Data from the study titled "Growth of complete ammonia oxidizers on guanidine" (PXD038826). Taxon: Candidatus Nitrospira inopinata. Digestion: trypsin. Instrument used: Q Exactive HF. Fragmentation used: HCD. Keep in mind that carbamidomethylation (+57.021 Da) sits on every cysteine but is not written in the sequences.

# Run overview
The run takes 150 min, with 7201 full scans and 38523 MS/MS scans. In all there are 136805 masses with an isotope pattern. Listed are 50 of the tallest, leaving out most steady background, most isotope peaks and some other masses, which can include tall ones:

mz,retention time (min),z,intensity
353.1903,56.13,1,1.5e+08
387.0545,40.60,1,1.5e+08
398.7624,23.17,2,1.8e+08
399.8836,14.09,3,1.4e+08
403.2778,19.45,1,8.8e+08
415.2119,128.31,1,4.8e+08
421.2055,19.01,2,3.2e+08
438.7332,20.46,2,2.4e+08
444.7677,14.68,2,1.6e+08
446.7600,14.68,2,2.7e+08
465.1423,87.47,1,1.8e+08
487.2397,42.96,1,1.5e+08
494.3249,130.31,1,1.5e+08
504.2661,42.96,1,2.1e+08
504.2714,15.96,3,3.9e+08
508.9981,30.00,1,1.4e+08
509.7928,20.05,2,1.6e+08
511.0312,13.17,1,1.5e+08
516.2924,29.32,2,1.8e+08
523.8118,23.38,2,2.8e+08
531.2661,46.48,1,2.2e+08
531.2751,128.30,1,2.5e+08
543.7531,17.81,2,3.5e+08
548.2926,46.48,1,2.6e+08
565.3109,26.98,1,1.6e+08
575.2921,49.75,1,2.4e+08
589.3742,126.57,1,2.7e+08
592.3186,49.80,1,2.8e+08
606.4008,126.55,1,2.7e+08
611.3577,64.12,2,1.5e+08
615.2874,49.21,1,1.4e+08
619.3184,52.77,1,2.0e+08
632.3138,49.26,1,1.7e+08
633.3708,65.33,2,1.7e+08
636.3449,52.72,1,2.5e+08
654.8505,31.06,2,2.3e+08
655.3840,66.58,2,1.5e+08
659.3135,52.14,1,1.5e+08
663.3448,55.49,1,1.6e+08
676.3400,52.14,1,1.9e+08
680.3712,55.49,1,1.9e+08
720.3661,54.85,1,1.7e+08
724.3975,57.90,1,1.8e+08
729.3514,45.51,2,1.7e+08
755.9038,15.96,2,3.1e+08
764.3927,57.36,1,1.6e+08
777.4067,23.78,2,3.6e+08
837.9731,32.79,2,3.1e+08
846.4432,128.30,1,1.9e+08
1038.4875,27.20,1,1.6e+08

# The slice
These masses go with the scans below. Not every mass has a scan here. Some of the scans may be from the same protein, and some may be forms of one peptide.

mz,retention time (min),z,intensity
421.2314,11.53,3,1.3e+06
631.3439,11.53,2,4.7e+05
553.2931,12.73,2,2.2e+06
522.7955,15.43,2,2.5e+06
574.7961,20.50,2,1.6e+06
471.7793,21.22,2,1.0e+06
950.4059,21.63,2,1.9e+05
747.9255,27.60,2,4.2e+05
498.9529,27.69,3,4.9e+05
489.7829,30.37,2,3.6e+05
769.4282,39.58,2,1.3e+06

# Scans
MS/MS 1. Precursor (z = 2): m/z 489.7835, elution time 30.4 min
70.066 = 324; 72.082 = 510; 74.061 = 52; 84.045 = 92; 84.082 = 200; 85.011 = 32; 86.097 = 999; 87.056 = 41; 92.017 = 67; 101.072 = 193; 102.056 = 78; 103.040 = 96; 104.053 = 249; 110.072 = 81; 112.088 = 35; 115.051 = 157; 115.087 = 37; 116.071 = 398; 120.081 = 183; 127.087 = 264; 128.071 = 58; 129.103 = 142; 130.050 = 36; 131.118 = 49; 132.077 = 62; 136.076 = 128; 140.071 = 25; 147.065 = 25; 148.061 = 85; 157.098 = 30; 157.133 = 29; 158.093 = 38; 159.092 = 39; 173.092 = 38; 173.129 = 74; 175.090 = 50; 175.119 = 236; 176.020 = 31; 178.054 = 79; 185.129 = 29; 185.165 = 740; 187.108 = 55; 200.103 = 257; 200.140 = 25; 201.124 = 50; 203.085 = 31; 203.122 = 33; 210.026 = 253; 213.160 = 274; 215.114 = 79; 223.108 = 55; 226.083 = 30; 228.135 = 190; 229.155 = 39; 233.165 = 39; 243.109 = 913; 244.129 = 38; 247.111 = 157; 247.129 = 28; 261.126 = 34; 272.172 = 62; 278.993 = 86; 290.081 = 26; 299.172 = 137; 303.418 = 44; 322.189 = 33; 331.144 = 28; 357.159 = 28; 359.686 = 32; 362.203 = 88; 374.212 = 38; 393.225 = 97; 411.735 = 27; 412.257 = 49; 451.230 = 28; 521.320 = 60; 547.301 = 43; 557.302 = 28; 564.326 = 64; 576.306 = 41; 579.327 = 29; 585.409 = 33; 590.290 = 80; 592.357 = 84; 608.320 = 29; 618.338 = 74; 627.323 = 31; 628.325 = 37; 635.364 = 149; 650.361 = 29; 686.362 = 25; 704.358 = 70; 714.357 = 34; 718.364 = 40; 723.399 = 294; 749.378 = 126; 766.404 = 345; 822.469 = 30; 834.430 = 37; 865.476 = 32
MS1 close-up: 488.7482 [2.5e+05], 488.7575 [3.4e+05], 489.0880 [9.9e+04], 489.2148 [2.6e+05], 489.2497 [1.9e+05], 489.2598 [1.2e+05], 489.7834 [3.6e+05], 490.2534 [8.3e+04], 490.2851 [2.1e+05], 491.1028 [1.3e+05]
Fragment assignments: 86.097 = L/I immonium; 185.165 = a2+; 72.082 = V immonium; 766.404 = y6+; 213.160 = b2+; 104.053 = M immonium; 175.119 = y1+; 120.081 = F immonium; 635.364 = y5+; 749.378 = y6-NH3+; 393.225 = y3+; 618.338 = y5-NH3+; 564.326 = y4+; 547.301 = y4-NH3+; 158.093 = y1-NH3+; 112.088 = R-NH3 immonium; 322.189 = y2+; 865.476 = y7+
Proposed peptide: LVMAK(+43.01)AFR (90%)

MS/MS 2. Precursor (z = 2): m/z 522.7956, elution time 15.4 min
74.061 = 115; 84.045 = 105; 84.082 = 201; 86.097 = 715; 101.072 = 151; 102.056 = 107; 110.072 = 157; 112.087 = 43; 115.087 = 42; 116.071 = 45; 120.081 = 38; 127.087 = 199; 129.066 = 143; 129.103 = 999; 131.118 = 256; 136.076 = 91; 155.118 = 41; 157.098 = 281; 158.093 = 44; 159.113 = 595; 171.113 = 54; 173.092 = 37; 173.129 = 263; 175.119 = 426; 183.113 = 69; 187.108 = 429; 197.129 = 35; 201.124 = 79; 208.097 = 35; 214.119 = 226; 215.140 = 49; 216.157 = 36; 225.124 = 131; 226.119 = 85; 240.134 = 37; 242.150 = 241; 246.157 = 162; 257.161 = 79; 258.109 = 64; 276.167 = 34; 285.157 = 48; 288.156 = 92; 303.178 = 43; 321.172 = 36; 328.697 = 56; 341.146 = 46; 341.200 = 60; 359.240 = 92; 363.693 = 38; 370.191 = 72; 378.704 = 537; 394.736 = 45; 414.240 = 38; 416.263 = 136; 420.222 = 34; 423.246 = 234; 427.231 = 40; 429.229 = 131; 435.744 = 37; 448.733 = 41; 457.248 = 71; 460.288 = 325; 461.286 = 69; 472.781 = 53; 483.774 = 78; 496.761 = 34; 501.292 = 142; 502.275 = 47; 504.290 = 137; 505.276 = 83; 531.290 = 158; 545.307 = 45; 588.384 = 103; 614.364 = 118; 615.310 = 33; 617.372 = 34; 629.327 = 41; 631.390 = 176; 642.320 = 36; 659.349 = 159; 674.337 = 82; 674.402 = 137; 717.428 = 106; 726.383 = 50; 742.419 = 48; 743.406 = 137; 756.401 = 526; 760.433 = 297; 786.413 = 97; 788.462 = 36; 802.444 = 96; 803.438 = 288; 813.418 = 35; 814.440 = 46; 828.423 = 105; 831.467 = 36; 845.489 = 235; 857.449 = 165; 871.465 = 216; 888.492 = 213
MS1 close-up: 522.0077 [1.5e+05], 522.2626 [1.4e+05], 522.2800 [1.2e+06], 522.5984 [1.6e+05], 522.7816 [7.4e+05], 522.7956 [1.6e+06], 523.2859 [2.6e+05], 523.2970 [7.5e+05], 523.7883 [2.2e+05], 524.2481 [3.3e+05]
Fragment assignments: 129.103 = a2+; 86.097 = L/I immonium; 175.119 = y1+; 460.288 = y4+; 760.433 = y6+; 157.098 = b2+; 214.119 = b3+; 871.465 = y8-NH3+; 888.492 = y8+; 631.390 = y5+; 246.157 = y2+; 743.406 = y6-NH3+; 614.364 = y5-NH3+; 74.061 = T immonium; 102.056 = E immonium; 84.045 = E-H2O immonium; 359.240 = y3+; 257.161 = a4+; 258.109 = int. GAE; 742.419 = y6-H2O+; 285.157 = b4+; 814.440 = y7-NH3+; 158.093 = y1-NH3+; 112.087 = R-NH3 immonium; 831.467 = y7+
Proposed peptide: GVGAEK(+43.01)TIAR (90%)

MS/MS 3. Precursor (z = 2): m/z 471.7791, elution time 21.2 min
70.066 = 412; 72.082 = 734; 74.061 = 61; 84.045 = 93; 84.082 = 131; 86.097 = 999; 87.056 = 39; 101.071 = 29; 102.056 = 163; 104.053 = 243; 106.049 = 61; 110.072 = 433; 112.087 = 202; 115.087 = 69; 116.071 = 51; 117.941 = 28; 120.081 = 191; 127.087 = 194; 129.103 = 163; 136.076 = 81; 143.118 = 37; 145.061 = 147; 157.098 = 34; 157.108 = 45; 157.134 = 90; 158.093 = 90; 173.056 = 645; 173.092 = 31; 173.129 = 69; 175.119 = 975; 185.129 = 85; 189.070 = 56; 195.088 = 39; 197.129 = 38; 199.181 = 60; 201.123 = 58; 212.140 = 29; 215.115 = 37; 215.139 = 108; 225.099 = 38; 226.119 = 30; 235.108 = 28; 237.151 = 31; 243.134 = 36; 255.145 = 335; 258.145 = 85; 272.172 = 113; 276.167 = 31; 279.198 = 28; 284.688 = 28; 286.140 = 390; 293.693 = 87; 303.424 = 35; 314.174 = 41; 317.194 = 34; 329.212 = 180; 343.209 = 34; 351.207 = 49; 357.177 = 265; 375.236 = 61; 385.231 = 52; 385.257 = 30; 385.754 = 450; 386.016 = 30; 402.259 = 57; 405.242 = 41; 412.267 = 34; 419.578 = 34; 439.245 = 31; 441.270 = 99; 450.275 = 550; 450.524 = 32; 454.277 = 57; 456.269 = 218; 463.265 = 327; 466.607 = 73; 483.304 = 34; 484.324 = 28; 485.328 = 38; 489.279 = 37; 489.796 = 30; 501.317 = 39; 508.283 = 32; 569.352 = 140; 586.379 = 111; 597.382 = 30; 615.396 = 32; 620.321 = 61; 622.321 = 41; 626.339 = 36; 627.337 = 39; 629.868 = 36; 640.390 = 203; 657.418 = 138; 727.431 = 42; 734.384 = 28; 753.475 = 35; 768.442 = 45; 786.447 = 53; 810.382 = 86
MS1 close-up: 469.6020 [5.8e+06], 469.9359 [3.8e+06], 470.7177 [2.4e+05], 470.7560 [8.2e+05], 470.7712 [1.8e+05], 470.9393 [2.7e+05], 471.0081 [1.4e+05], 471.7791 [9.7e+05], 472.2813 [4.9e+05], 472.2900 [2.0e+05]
Fragment assignments: 86.097 = L/I immonium; 175.119 = y1+; 173.056 = b1+; 385.754 = y7++; 286.140 = b2+; 463.265 = prec-NH3++; 357.177 = b3+; 456.269 = y4-NH3+; 640.390 = y6-NH3+; 112.087 = R-NH3 immonium; 329.212 = y6++; 102.056 = E immonium; 145.061 = a1+; 569.352 = y5-NH3+; 657.418 = y6+; 586.379 = y5+; 84.045 = E-H2O immonium; 158.093 = y1-NH3+; 157.134 = int. IA-CO; 293.693 = y5++; 185.129 = int. IA; 258.145 = a2+; 402.259 = y3+; 385.231 = y3-NH3+; 157.108 = y1-H2O+; 768.442 = b7+; 753.475 = y7-NH3+; 412.267 = int. IAAR; 237.151 = y4++
Proposed peptide: (+43.01)-EIAIAARR (90%)

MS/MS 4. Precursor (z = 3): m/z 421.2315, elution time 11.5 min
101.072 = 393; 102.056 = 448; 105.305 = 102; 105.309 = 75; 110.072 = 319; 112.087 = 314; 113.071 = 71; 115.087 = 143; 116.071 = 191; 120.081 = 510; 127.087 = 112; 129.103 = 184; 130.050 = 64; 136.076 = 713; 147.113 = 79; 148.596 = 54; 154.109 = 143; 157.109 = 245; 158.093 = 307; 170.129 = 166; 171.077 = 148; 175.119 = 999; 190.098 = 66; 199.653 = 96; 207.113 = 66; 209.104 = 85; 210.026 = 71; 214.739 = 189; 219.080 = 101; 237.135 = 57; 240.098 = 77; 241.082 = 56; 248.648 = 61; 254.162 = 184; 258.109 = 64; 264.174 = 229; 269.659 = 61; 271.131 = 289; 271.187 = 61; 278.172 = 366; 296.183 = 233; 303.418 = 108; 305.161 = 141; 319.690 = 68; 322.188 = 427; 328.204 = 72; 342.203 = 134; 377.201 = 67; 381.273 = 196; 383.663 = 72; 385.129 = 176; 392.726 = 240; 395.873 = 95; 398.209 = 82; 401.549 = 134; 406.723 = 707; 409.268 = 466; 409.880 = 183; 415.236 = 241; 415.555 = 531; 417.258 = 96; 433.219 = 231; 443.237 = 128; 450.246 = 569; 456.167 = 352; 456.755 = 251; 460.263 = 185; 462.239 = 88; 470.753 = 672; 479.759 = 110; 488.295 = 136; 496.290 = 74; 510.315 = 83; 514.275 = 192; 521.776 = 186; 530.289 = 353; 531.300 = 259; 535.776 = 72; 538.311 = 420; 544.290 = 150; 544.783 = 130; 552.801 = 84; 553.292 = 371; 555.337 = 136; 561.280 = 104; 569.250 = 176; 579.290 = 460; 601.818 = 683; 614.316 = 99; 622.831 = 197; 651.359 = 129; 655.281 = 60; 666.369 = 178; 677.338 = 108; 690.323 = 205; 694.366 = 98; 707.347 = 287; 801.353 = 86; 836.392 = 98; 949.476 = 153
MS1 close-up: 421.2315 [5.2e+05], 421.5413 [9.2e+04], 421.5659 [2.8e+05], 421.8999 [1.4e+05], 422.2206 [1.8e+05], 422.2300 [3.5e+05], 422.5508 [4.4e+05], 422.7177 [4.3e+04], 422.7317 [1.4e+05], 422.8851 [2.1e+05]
Fragment assignments: 175.119 = y1+; 406.723 = b6++; 470.753 = b7++; 450.246 = y3+; 415.555 = prec-NH3+++; 120.081 = F immonium; 409.268 = b3-NH3+; 579.290 = y4+; 102.056 = E immonium; 322.188 = y2+; 538.311 = b4-NH3+; 101.072 = Q immonium; 553.292 = y8++; 278.172 = b4++; 112.087 = R-NH3 immonium; 158.093 = y1-NH3+; 707.347 = y5+; 157.109 = b2++; 296.183 = b2-NH3+; 433.219 = y3-NH3+; 690.323 = y5-NH3+; 666.369 = b5-NH3+; 949.476 = y7+; 544.290 = b8++; 305.161 = y2-NH3+; 555.337 = b4+; 342.203 = b5++; 544.783 = y8-NH3++; 561.280 = y4-H2O+; 836.392 = y6+; 462.239 = b7-NH3++; 398.209 = b6-NH3++; 240.098 = int. EQ-H2O; 535.776 = b8-NH3++; 258.109 = int. EQ; 269.659 = b4-NH3++; 148.596 = b2-NH3++
Proposed peptide: RRLEQEQFR (99%)

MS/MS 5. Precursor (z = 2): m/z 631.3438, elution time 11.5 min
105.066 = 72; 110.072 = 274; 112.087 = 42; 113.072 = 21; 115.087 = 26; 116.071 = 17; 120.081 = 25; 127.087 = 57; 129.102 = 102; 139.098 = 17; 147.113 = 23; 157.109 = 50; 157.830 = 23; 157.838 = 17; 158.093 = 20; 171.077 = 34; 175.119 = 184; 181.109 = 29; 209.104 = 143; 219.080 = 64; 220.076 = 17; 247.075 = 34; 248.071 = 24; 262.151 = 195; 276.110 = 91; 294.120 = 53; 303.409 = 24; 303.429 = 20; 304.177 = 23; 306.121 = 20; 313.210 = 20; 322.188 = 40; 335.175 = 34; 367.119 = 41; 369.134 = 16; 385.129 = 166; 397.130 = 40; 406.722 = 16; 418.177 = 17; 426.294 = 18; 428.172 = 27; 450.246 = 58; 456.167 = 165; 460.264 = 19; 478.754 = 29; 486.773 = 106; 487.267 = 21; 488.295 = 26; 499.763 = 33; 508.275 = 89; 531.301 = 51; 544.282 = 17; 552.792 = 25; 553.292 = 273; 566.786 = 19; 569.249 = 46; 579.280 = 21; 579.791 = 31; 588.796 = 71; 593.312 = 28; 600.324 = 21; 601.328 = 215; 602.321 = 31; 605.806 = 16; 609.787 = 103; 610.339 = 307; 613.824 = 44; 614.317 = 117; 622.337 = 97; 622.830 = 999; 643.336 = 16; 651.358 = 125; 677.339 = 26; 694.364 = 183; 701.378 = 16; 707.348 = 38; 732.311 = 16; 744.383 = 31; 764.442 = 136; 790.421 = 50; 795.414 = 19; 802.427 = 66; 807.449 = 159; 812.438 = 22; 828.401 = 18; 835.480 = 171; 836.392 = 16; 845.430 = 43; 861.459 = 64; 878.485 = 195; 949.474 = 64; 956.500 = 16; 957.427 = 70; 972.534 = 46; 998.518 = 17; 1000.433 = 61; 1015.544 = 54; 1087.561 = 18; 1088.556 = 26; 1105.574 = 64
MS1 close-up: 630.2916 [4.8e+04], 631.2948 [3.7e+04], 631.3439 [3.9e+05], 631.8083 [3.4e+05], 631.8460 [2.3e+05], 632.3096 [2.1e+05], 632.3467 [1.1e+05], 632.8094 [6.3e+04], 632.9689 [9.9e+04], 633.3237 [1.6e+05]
Same neutral mass as scan 4, in a different charge state and at about the same time. The peaks in common include scan 4's b8++, y1+, y2+, y3+, y5+, y6+, y7+ and y8++.
Fragment assignments: 622.830 = prec-NH3++; 553.292 = y8++; 175.119 = y1+; 622.337 = prec-H2O++; 949.474 = y7+; 1105.574 = y8+; 450.246 = y3+; 157.109 = y1-H2O+; 112.087 = R-NH3 immonium; 322.188 = y2+; 707.348 = y5+; 1088.556 = y8-NH3+; 120.081 = F immonium; 304.177 = y2-H2O+; 812.438 = b6+; 313.210 = b2+; 158.093 = y1-NH3+; 795.414 = b6-NH3+; 426.294 = b3+; 1087.561 = b8+; 544.282 = b8++; 836.392 = y6+; 406.722 = b6++
Proposed peptide: RRLEQEQFR (99%)

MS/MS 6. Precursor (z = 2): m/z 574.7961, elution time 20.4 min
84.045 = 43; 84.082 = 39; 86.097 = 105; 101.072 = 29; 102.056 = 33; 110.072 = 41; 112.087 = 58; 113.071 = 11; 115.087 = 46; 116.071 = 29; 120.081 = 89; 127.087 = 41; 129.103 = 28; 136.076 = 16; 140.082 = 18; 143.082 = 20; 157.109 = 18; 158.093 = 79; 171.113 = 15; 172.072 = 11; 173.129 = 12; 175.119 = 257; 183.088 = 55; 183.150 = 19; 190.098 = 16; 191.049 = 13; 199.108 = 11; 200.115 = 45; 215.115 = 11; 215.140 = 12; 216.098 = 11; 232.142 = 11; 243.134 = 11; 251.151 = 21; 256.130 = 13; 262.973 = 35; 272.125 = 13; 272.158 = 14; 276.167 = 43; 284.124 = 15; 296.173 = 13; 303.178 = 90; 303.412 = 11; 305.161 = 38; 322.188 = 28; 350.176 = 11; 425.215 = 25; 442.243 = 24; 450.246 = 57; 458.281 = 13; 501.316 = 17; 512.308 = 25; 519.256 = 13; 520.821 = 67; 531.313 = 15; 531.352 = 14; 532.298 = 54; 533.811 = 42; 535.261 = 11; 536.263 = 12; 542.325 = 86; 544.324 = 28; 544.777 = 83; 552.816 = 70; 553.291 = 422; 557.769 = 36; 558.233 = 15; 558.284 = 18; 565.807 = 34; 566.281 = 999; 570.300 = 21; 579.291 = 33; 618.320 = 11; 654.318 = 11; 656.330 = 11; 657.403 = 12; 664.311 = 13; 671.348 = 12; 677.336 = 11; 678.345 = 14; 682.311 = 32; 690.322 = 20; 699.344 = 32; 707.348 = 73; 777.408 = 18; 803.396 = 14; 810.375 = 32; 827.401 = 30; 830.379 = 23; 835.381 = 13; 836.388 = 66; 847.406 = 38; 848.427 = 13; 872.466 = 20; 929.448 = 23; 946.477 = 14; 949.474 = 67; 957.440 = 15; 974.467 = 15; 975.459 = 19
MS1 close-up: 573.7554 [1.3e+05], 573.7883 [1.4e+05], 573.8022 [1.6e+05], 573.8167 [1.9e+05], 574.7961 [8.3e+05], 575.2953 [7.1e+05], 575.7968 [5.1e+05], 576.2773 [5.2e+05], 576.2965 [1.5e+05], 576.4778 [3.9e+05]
Against scan 4, the neutral mass is about 113.10 Da lighter. Shared peaks include scan 4's y1+, y2+, y3+, y4+, y5+, y6+ and y7+. Shifted by that mass, divided by the ion's charge: that scan's b4+ to 442.243 (b3+ here), b6++ to 350.176 (b5++ here).
Fragment assignments: 566.281 = prec-NH3++; 175.119 = y1+; 86.097 = L/I immonium; 120.081 = F immonium; 158.093 = y1-NH3+; 707.348 = y5+; 949.474 = y7+; 836.388 = y6+; 112.087 = R-NH3 immonium; 450.246 = y3+; 200.115 = b1+; 84.045 = E-H2O immonium; 305.161 = y2-NH3+; 102.056 = E immonium; 579.291 = y4+; 682.311 = b5-NH3+; 810.375 = b6-NH3+; 699.344 = b5+; 827.401 = b6+; 101.072 = Q immonium; 322.188 = y2+; 425.215 = b3-NH3+; 442.243 = b3+; 570.300 = b4+; 690.322 = y5-NH3+; 157.109 = y1-H2O+; 957.440 = b7-NH3+; 974.467 = b7+; 946.477 = a7+; 296.173 = b2-NH3+; 671.348 = a5+; 215.140 = int. LE-CO; 243.134 = int. LE; 350.176 = b5++
Proposed peptide: (+43.01)-RLEQEQFR (85%); else anything else (15%)

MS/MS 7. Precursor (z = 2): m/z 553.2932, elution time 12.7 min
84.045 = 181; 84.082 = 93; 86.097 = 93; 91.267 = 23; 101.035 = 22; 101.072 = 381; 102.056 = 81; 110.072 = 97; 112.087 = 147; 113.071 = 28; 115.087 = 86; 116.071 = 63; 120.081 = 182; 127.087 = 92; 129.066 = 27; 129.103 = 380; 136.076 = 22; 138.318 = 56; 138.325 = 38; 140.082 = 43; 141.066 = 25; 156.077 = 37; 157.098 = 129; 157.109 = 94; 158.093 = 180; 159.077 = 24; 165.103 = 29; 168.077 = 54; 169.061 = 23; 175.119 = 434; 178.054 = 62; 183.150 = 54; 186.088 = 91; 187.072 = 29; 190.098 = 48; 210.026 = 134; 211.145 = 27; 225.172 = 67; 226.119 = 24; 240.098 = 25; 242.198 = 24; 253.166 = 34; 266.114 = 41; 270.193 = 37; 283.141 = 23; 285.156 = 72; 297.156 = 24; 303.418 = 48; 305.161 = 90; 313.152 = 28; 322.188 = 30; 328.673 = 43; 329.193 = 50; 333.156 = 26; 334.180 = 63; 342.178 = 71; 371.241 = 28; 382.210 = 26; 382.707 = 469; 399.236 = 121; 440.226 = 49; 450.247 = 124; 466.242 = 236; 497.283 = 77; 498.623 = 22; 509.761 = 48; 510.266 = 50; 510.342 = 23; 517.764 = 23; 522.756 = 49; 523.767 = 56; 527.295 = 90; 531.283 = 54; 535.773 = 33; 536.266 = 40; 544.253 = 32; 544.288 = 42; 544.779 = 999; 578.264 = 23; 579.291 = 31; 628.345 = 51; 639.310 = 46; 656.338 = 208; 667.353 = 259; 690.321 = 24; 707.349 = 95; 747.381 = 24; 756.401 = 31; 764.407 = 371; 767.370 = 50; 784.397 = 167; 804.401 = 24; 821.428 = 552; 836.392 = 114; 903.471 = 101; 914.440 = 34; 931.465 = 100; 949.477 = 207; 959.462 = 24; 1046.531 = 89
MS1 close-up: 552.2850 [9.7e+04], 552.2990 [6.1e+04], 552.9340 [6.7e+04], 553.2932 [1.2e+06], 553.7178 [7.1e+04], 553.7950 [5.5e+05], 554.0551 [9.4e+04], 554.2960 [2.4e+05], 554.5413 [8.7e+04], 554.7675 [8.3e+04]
Compared with scan 6, this peptide measures about 43.01 Da lighter. Shared peaks include scan 6's y1+, y2+, y3+, y4+, y5+, y6+ and y7+. Moved by the same mass, divided by the ion's charge: scan 6's b3+ to 399.236, b4+ to 527.295, b5+ to 656.338, b5++ to 328.673, b6+ to 784.397.
Fragment assignments: 544.779 = prec-NH3++; 175.119 = y1+; 101.072 = Q immonium; 656.338 = b5+; 949.477 = y7+; 120.081 = F immonium; 84.045 = E-H2O immonium; 158.093 = y1-NH3+; 784.397 = b6+; 112.087 = R-NH3 immonium; 450.247 = y3+; 399.236 = b3+; 836.392 = y6+; 903.471 = a7+; 931.465 = b7+; 707.349 = y5+; 157.109 = y1-H2O+; 86.097 = L/I immonium; 527.295 = b4+; 305.161 = y2-NH3+; 102.056 = E immonium; 628.345 = a5+; 510.266 = b4-NH3+; 767.370 = b6-NH3+; 639.310 = b5-NH3+; 328.673 = b5++; 544.288 = prec-H2O++; 270.193 = b2+; 914.440 = b7-NH3+; 253.166 = b2-NH3+; 579.291 = y4+; 756.401 = a6+; 322.188 = y2+; 371.241 = a3+; 382.210 = b3-NH3+; 690.321 = y5-NH3+; 242.198 = a2+
Proposed peptide: RLEQEQFR (99%)

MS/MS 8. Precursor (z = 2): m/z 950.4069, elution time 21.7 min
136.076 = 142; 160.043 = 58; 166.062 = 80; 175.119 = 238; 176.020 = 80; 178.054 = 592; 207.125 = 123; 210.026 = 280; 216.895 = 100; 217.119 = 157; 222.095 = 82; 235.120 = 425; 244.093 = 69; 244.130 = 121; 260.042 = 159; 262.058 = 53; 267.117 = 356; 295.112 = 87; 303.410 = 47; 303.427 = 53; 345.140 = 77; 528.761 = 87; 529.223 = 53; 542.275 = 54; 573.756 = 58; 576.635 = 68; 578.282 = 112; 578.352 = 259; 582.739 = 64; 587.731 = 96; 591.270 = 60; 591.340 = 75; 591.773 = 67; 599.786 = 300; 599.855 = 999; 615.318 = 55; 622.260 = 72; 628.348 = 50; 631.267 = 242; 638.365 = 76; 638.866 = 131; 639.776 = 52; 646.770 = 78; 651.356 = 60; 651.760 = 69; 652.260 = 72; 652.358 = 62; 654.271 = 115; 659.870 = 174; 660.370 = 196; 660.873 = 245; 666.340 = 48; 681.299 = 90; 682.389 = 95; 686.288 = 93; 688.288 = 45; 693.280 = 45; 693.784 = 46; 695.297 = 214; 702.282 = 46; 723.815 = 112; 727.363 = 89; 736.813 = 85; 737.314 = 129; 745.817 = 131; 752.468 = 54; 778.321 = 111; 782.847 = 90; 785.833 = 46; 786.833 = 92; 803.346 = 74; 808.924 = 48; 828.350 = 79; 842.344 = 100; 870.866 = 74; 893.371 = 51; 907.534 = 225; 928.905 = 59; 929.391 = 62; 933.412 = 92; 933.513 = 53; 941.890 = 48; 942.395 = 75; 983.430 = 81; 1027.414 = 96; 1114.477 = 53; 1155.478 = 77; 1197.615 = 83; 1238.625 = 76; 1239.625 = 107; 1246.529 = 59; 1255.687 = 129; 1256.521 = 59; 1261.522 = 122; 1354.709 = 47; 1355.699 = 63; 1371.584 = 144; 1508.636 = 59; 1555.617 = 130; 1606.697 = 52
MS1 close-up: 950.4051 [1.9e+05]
Fragment assignments: 267.117 = a2+; 217.119 = y2+; 1371.584 = y12+; 136.076 = Y immonium; 745.817 = y13-H2O++; 1555.617 = b13+; 778.321 = b13++; 842.344 = b14++; 686.288 = y12++; 295.112 = b2+; 942.395 = prec-NH3++ 13C; 803.346 = y14++; 1508.636 = y13+; 529.223 = b4+; 1114.477 = b10+; 941.890 = prec-NH3++
Proposed peptide: MYPHGGERDAYYDQTP (75%); else anything else (25%)

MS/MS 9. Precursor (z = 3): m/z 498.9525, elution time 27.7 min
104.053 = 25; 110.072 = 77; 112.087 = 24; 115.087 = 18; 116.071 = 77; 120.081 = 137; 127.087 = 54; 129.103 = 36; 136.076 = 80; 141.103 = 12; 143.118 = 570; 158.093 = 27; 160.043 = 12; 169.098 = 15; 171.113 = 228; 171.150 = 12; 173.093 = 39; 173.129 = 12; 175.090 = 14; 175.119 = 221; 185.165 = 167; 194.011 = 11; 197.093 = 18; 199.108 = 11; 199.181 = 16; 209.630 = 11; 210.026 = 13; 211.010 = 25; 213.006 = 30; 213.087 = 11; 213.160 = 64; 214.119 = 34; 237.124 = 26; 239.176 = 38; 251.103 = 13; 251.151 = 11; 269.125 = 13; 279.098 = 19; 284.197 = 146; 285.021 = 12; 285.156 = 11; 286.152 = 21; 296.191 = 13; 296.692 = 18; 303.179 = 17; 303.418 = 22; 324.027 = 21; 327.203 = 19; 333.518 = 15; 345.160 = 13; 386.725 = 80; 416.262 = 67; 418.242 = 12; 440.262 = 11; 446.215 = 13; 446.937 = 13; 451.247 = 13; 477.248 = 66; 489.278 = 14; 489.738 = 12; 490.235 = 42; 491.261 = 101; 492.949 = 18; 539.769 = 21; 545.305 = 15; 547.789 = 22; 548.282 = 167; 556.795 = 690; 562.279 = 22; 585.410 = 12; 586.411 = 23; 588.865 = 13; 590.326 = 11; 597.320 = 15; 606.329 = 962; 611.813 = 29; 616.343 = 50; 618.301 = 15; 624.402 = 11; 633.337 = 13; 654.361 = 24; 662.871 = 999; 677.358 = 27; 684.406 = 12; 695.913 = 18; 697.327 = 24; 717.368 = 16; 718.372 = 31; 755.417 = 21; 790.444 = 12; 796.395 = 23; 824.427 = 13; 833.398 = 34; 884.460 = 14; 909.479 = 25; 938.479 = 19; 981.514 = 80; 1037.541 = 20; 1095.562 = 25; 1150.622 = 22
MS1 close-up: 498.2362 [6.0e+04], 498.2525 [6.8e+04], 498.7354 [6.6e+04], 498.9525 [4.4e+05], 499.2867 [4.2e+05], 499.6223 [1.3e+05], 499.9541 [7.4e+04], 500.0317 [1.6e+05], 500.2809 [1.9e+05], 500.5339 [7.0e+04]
Fragment assignments: 662.871 = y11++; 606.329 = y10++; 556.795 = y9++; 143.118 = a2+; 171.113 = b2+; 175.119 = y1+; 548.282 = y9-NH3++; 185.165 = int. LV-CO; 284.197 = b3+; 491.261 = y8-NH3++; 386.725 = y6++; 981.514 = y8-NH3+; 416.262 = y3+; 213.160 = int. LV; 616.343 = y5+; 214.119 = int. VN; 158.093 = y1-NH3+; 1095.562 = y9-NH3+; 112.087 = R-NH3 immonium; 654.361 = y11-NH3++; 547.789 = y9-H2O++; 286.152 = y2-NH3+; 755.417 = y6-NH3+; 327.203 = int. LVN; 492.949 = prec-H2O+++; 303.179 = y2+; 545.305 = y4+; 597.320 = y10-H2O++; 884.460 = y7-NH3+; 451.247 = y7++; 440.262 = b8++
Proposed peptide: GLLVNPERAELQR (99%)

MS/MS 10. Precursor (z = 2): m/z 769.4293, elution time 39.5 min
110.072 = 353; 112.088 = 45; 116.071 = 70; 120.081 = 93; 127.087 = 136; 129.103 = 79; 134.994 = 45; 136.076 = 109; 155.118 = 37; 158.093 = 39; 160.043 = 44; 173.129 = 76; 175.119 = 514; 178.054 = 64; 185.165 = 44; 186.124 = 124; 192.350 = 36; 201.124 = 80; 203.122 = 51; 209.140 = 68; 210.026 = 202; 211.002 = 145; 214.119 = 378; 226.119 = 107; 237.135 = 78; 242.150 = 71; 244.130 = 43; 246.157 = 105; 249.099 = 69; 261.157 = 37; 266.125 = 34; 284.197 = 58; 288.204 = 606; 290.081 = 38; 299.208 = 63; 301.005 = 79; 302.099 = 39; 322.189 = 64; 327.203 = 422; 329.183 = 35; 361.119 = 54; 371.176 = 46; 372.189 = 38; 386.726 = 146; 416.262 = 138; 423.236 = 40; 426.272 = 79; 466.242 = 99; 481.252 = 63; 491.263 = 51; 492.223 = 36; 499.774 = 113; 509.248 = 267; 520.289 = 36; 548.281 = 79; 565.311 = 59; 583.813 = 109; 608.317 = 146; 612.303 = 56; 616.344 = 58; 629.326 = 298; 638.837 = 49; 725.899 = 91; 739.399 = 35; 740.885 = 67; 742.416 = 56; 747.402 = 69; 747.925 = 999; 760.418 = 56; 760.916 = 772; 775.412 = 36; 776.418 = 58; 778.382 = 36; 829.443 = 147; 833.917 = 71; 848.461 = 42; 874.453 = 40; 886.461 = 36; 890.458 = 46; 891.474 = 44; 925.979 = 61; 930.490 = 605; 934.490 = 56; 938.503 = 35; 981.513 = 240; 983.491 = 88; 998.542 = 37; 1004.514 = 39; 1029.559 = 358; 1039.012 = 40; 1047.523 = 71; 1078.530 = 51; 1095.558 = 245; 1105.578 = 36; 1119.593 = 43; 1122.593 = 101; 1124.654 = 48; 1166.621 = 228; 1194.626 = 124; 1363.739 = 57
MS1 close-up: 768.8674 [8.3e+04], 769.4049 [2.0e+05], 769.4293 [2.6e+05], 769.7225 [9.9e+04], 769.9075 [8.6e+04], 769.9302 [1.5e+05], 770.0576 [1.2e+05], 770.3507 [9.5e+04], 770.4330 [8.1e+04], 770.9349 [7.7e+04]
Relative to scan 9, this peptide measures about 43.01 Da heavier. Shared peaks include scan 9's y1+, y3+, y5+ and y6++. Moved by the same mass: that scan's b2+ to 214.119, b3+ to 327.203.
Fragment assignments: 760.916 = prec-NH3++; 175.119 = y1+; 327.203 = b3+; 214.119 = b2+; 1095.558 = y9-NH3+; 981.513 = y8-NH3+; 386.726 = y6++; 416.262 = y3+; 1194.626 = y10-NH3+; 186.124 = a2+; 499.774 = y8++; 1122.593 = b10+; 548.281 = y9-NH3++; 426.272 = b4+; 299.208 = a3+; 616.344 = y5+; 1363.739 = b12+; 760.418 = prec-H2O++; 491.263 = y8-NH3++; 112.088 = R-NH3 immonium; 158.093 = y1-NH3+; 998.542 = y8+
Proposed peptide: (+43.01)-GLLVNPERAELQR (85%); else anything else (15%)

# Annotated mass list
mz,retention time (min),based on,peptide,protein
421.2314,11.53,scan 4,RRLEQEQFR,Putative Outer membrane efflux protein (A0A0S4KV70)
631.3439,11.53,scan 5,RRLEQEQFR,Putative Outer membrane efflux protein (A0A0S4KV70)
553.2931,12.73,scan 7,RLEQEQFR,Putative Outer membrane efflux protein (A0A0S4KV70)
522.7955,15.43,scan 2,GVGAEK(+43.01)TIAR,Putative Outer membrane efflux protein (A0A0S4KV70)
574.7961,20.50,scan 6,(+43.01)-RLEQEQFR,Putative Outer membrane efflux protein (A0A0S4KV70)
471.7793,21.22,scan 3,(+43.01)-EIAIAARR,Putative Outer membrane efflux protein (A0A0S4KV70)
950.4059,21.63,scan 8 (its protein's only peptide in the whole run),MYPHGGERDAYYDQTP (uncertain),"Uncharacterized protein (A0A0S4KPK0), if the peptide is right (rests on one peptide)"
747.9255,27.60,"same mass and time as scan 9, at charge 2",GLLVNPERAELQR,Putative Outer membrane efflux protein (A0A0S4KV70)
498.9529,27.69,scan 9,GLLVNPERAELQR,Putative Outer membrane efflux protein (A0A0S4KV70)
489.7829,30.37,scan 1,LVMAK(+43.01)AFR,Putative Outer membrane efflux protein (A0A0S4KV70)
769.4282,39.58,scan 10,(+43.01)-GLLVNPERAELQR,Putative Outer membrane efflux protein (A0A0S4KV70)

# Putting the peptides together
- Scans 1, 2, 3, 4, 5, 6, 7, 9 and 10: 6 peptides of Putative Outer membrane efflux protein (NITINOP_0562, A0A0S4KV70, Candidatus Nitrospira). These scans cover residues 55-64, 152-164, 244-259 and 380-387 of its 481 residues.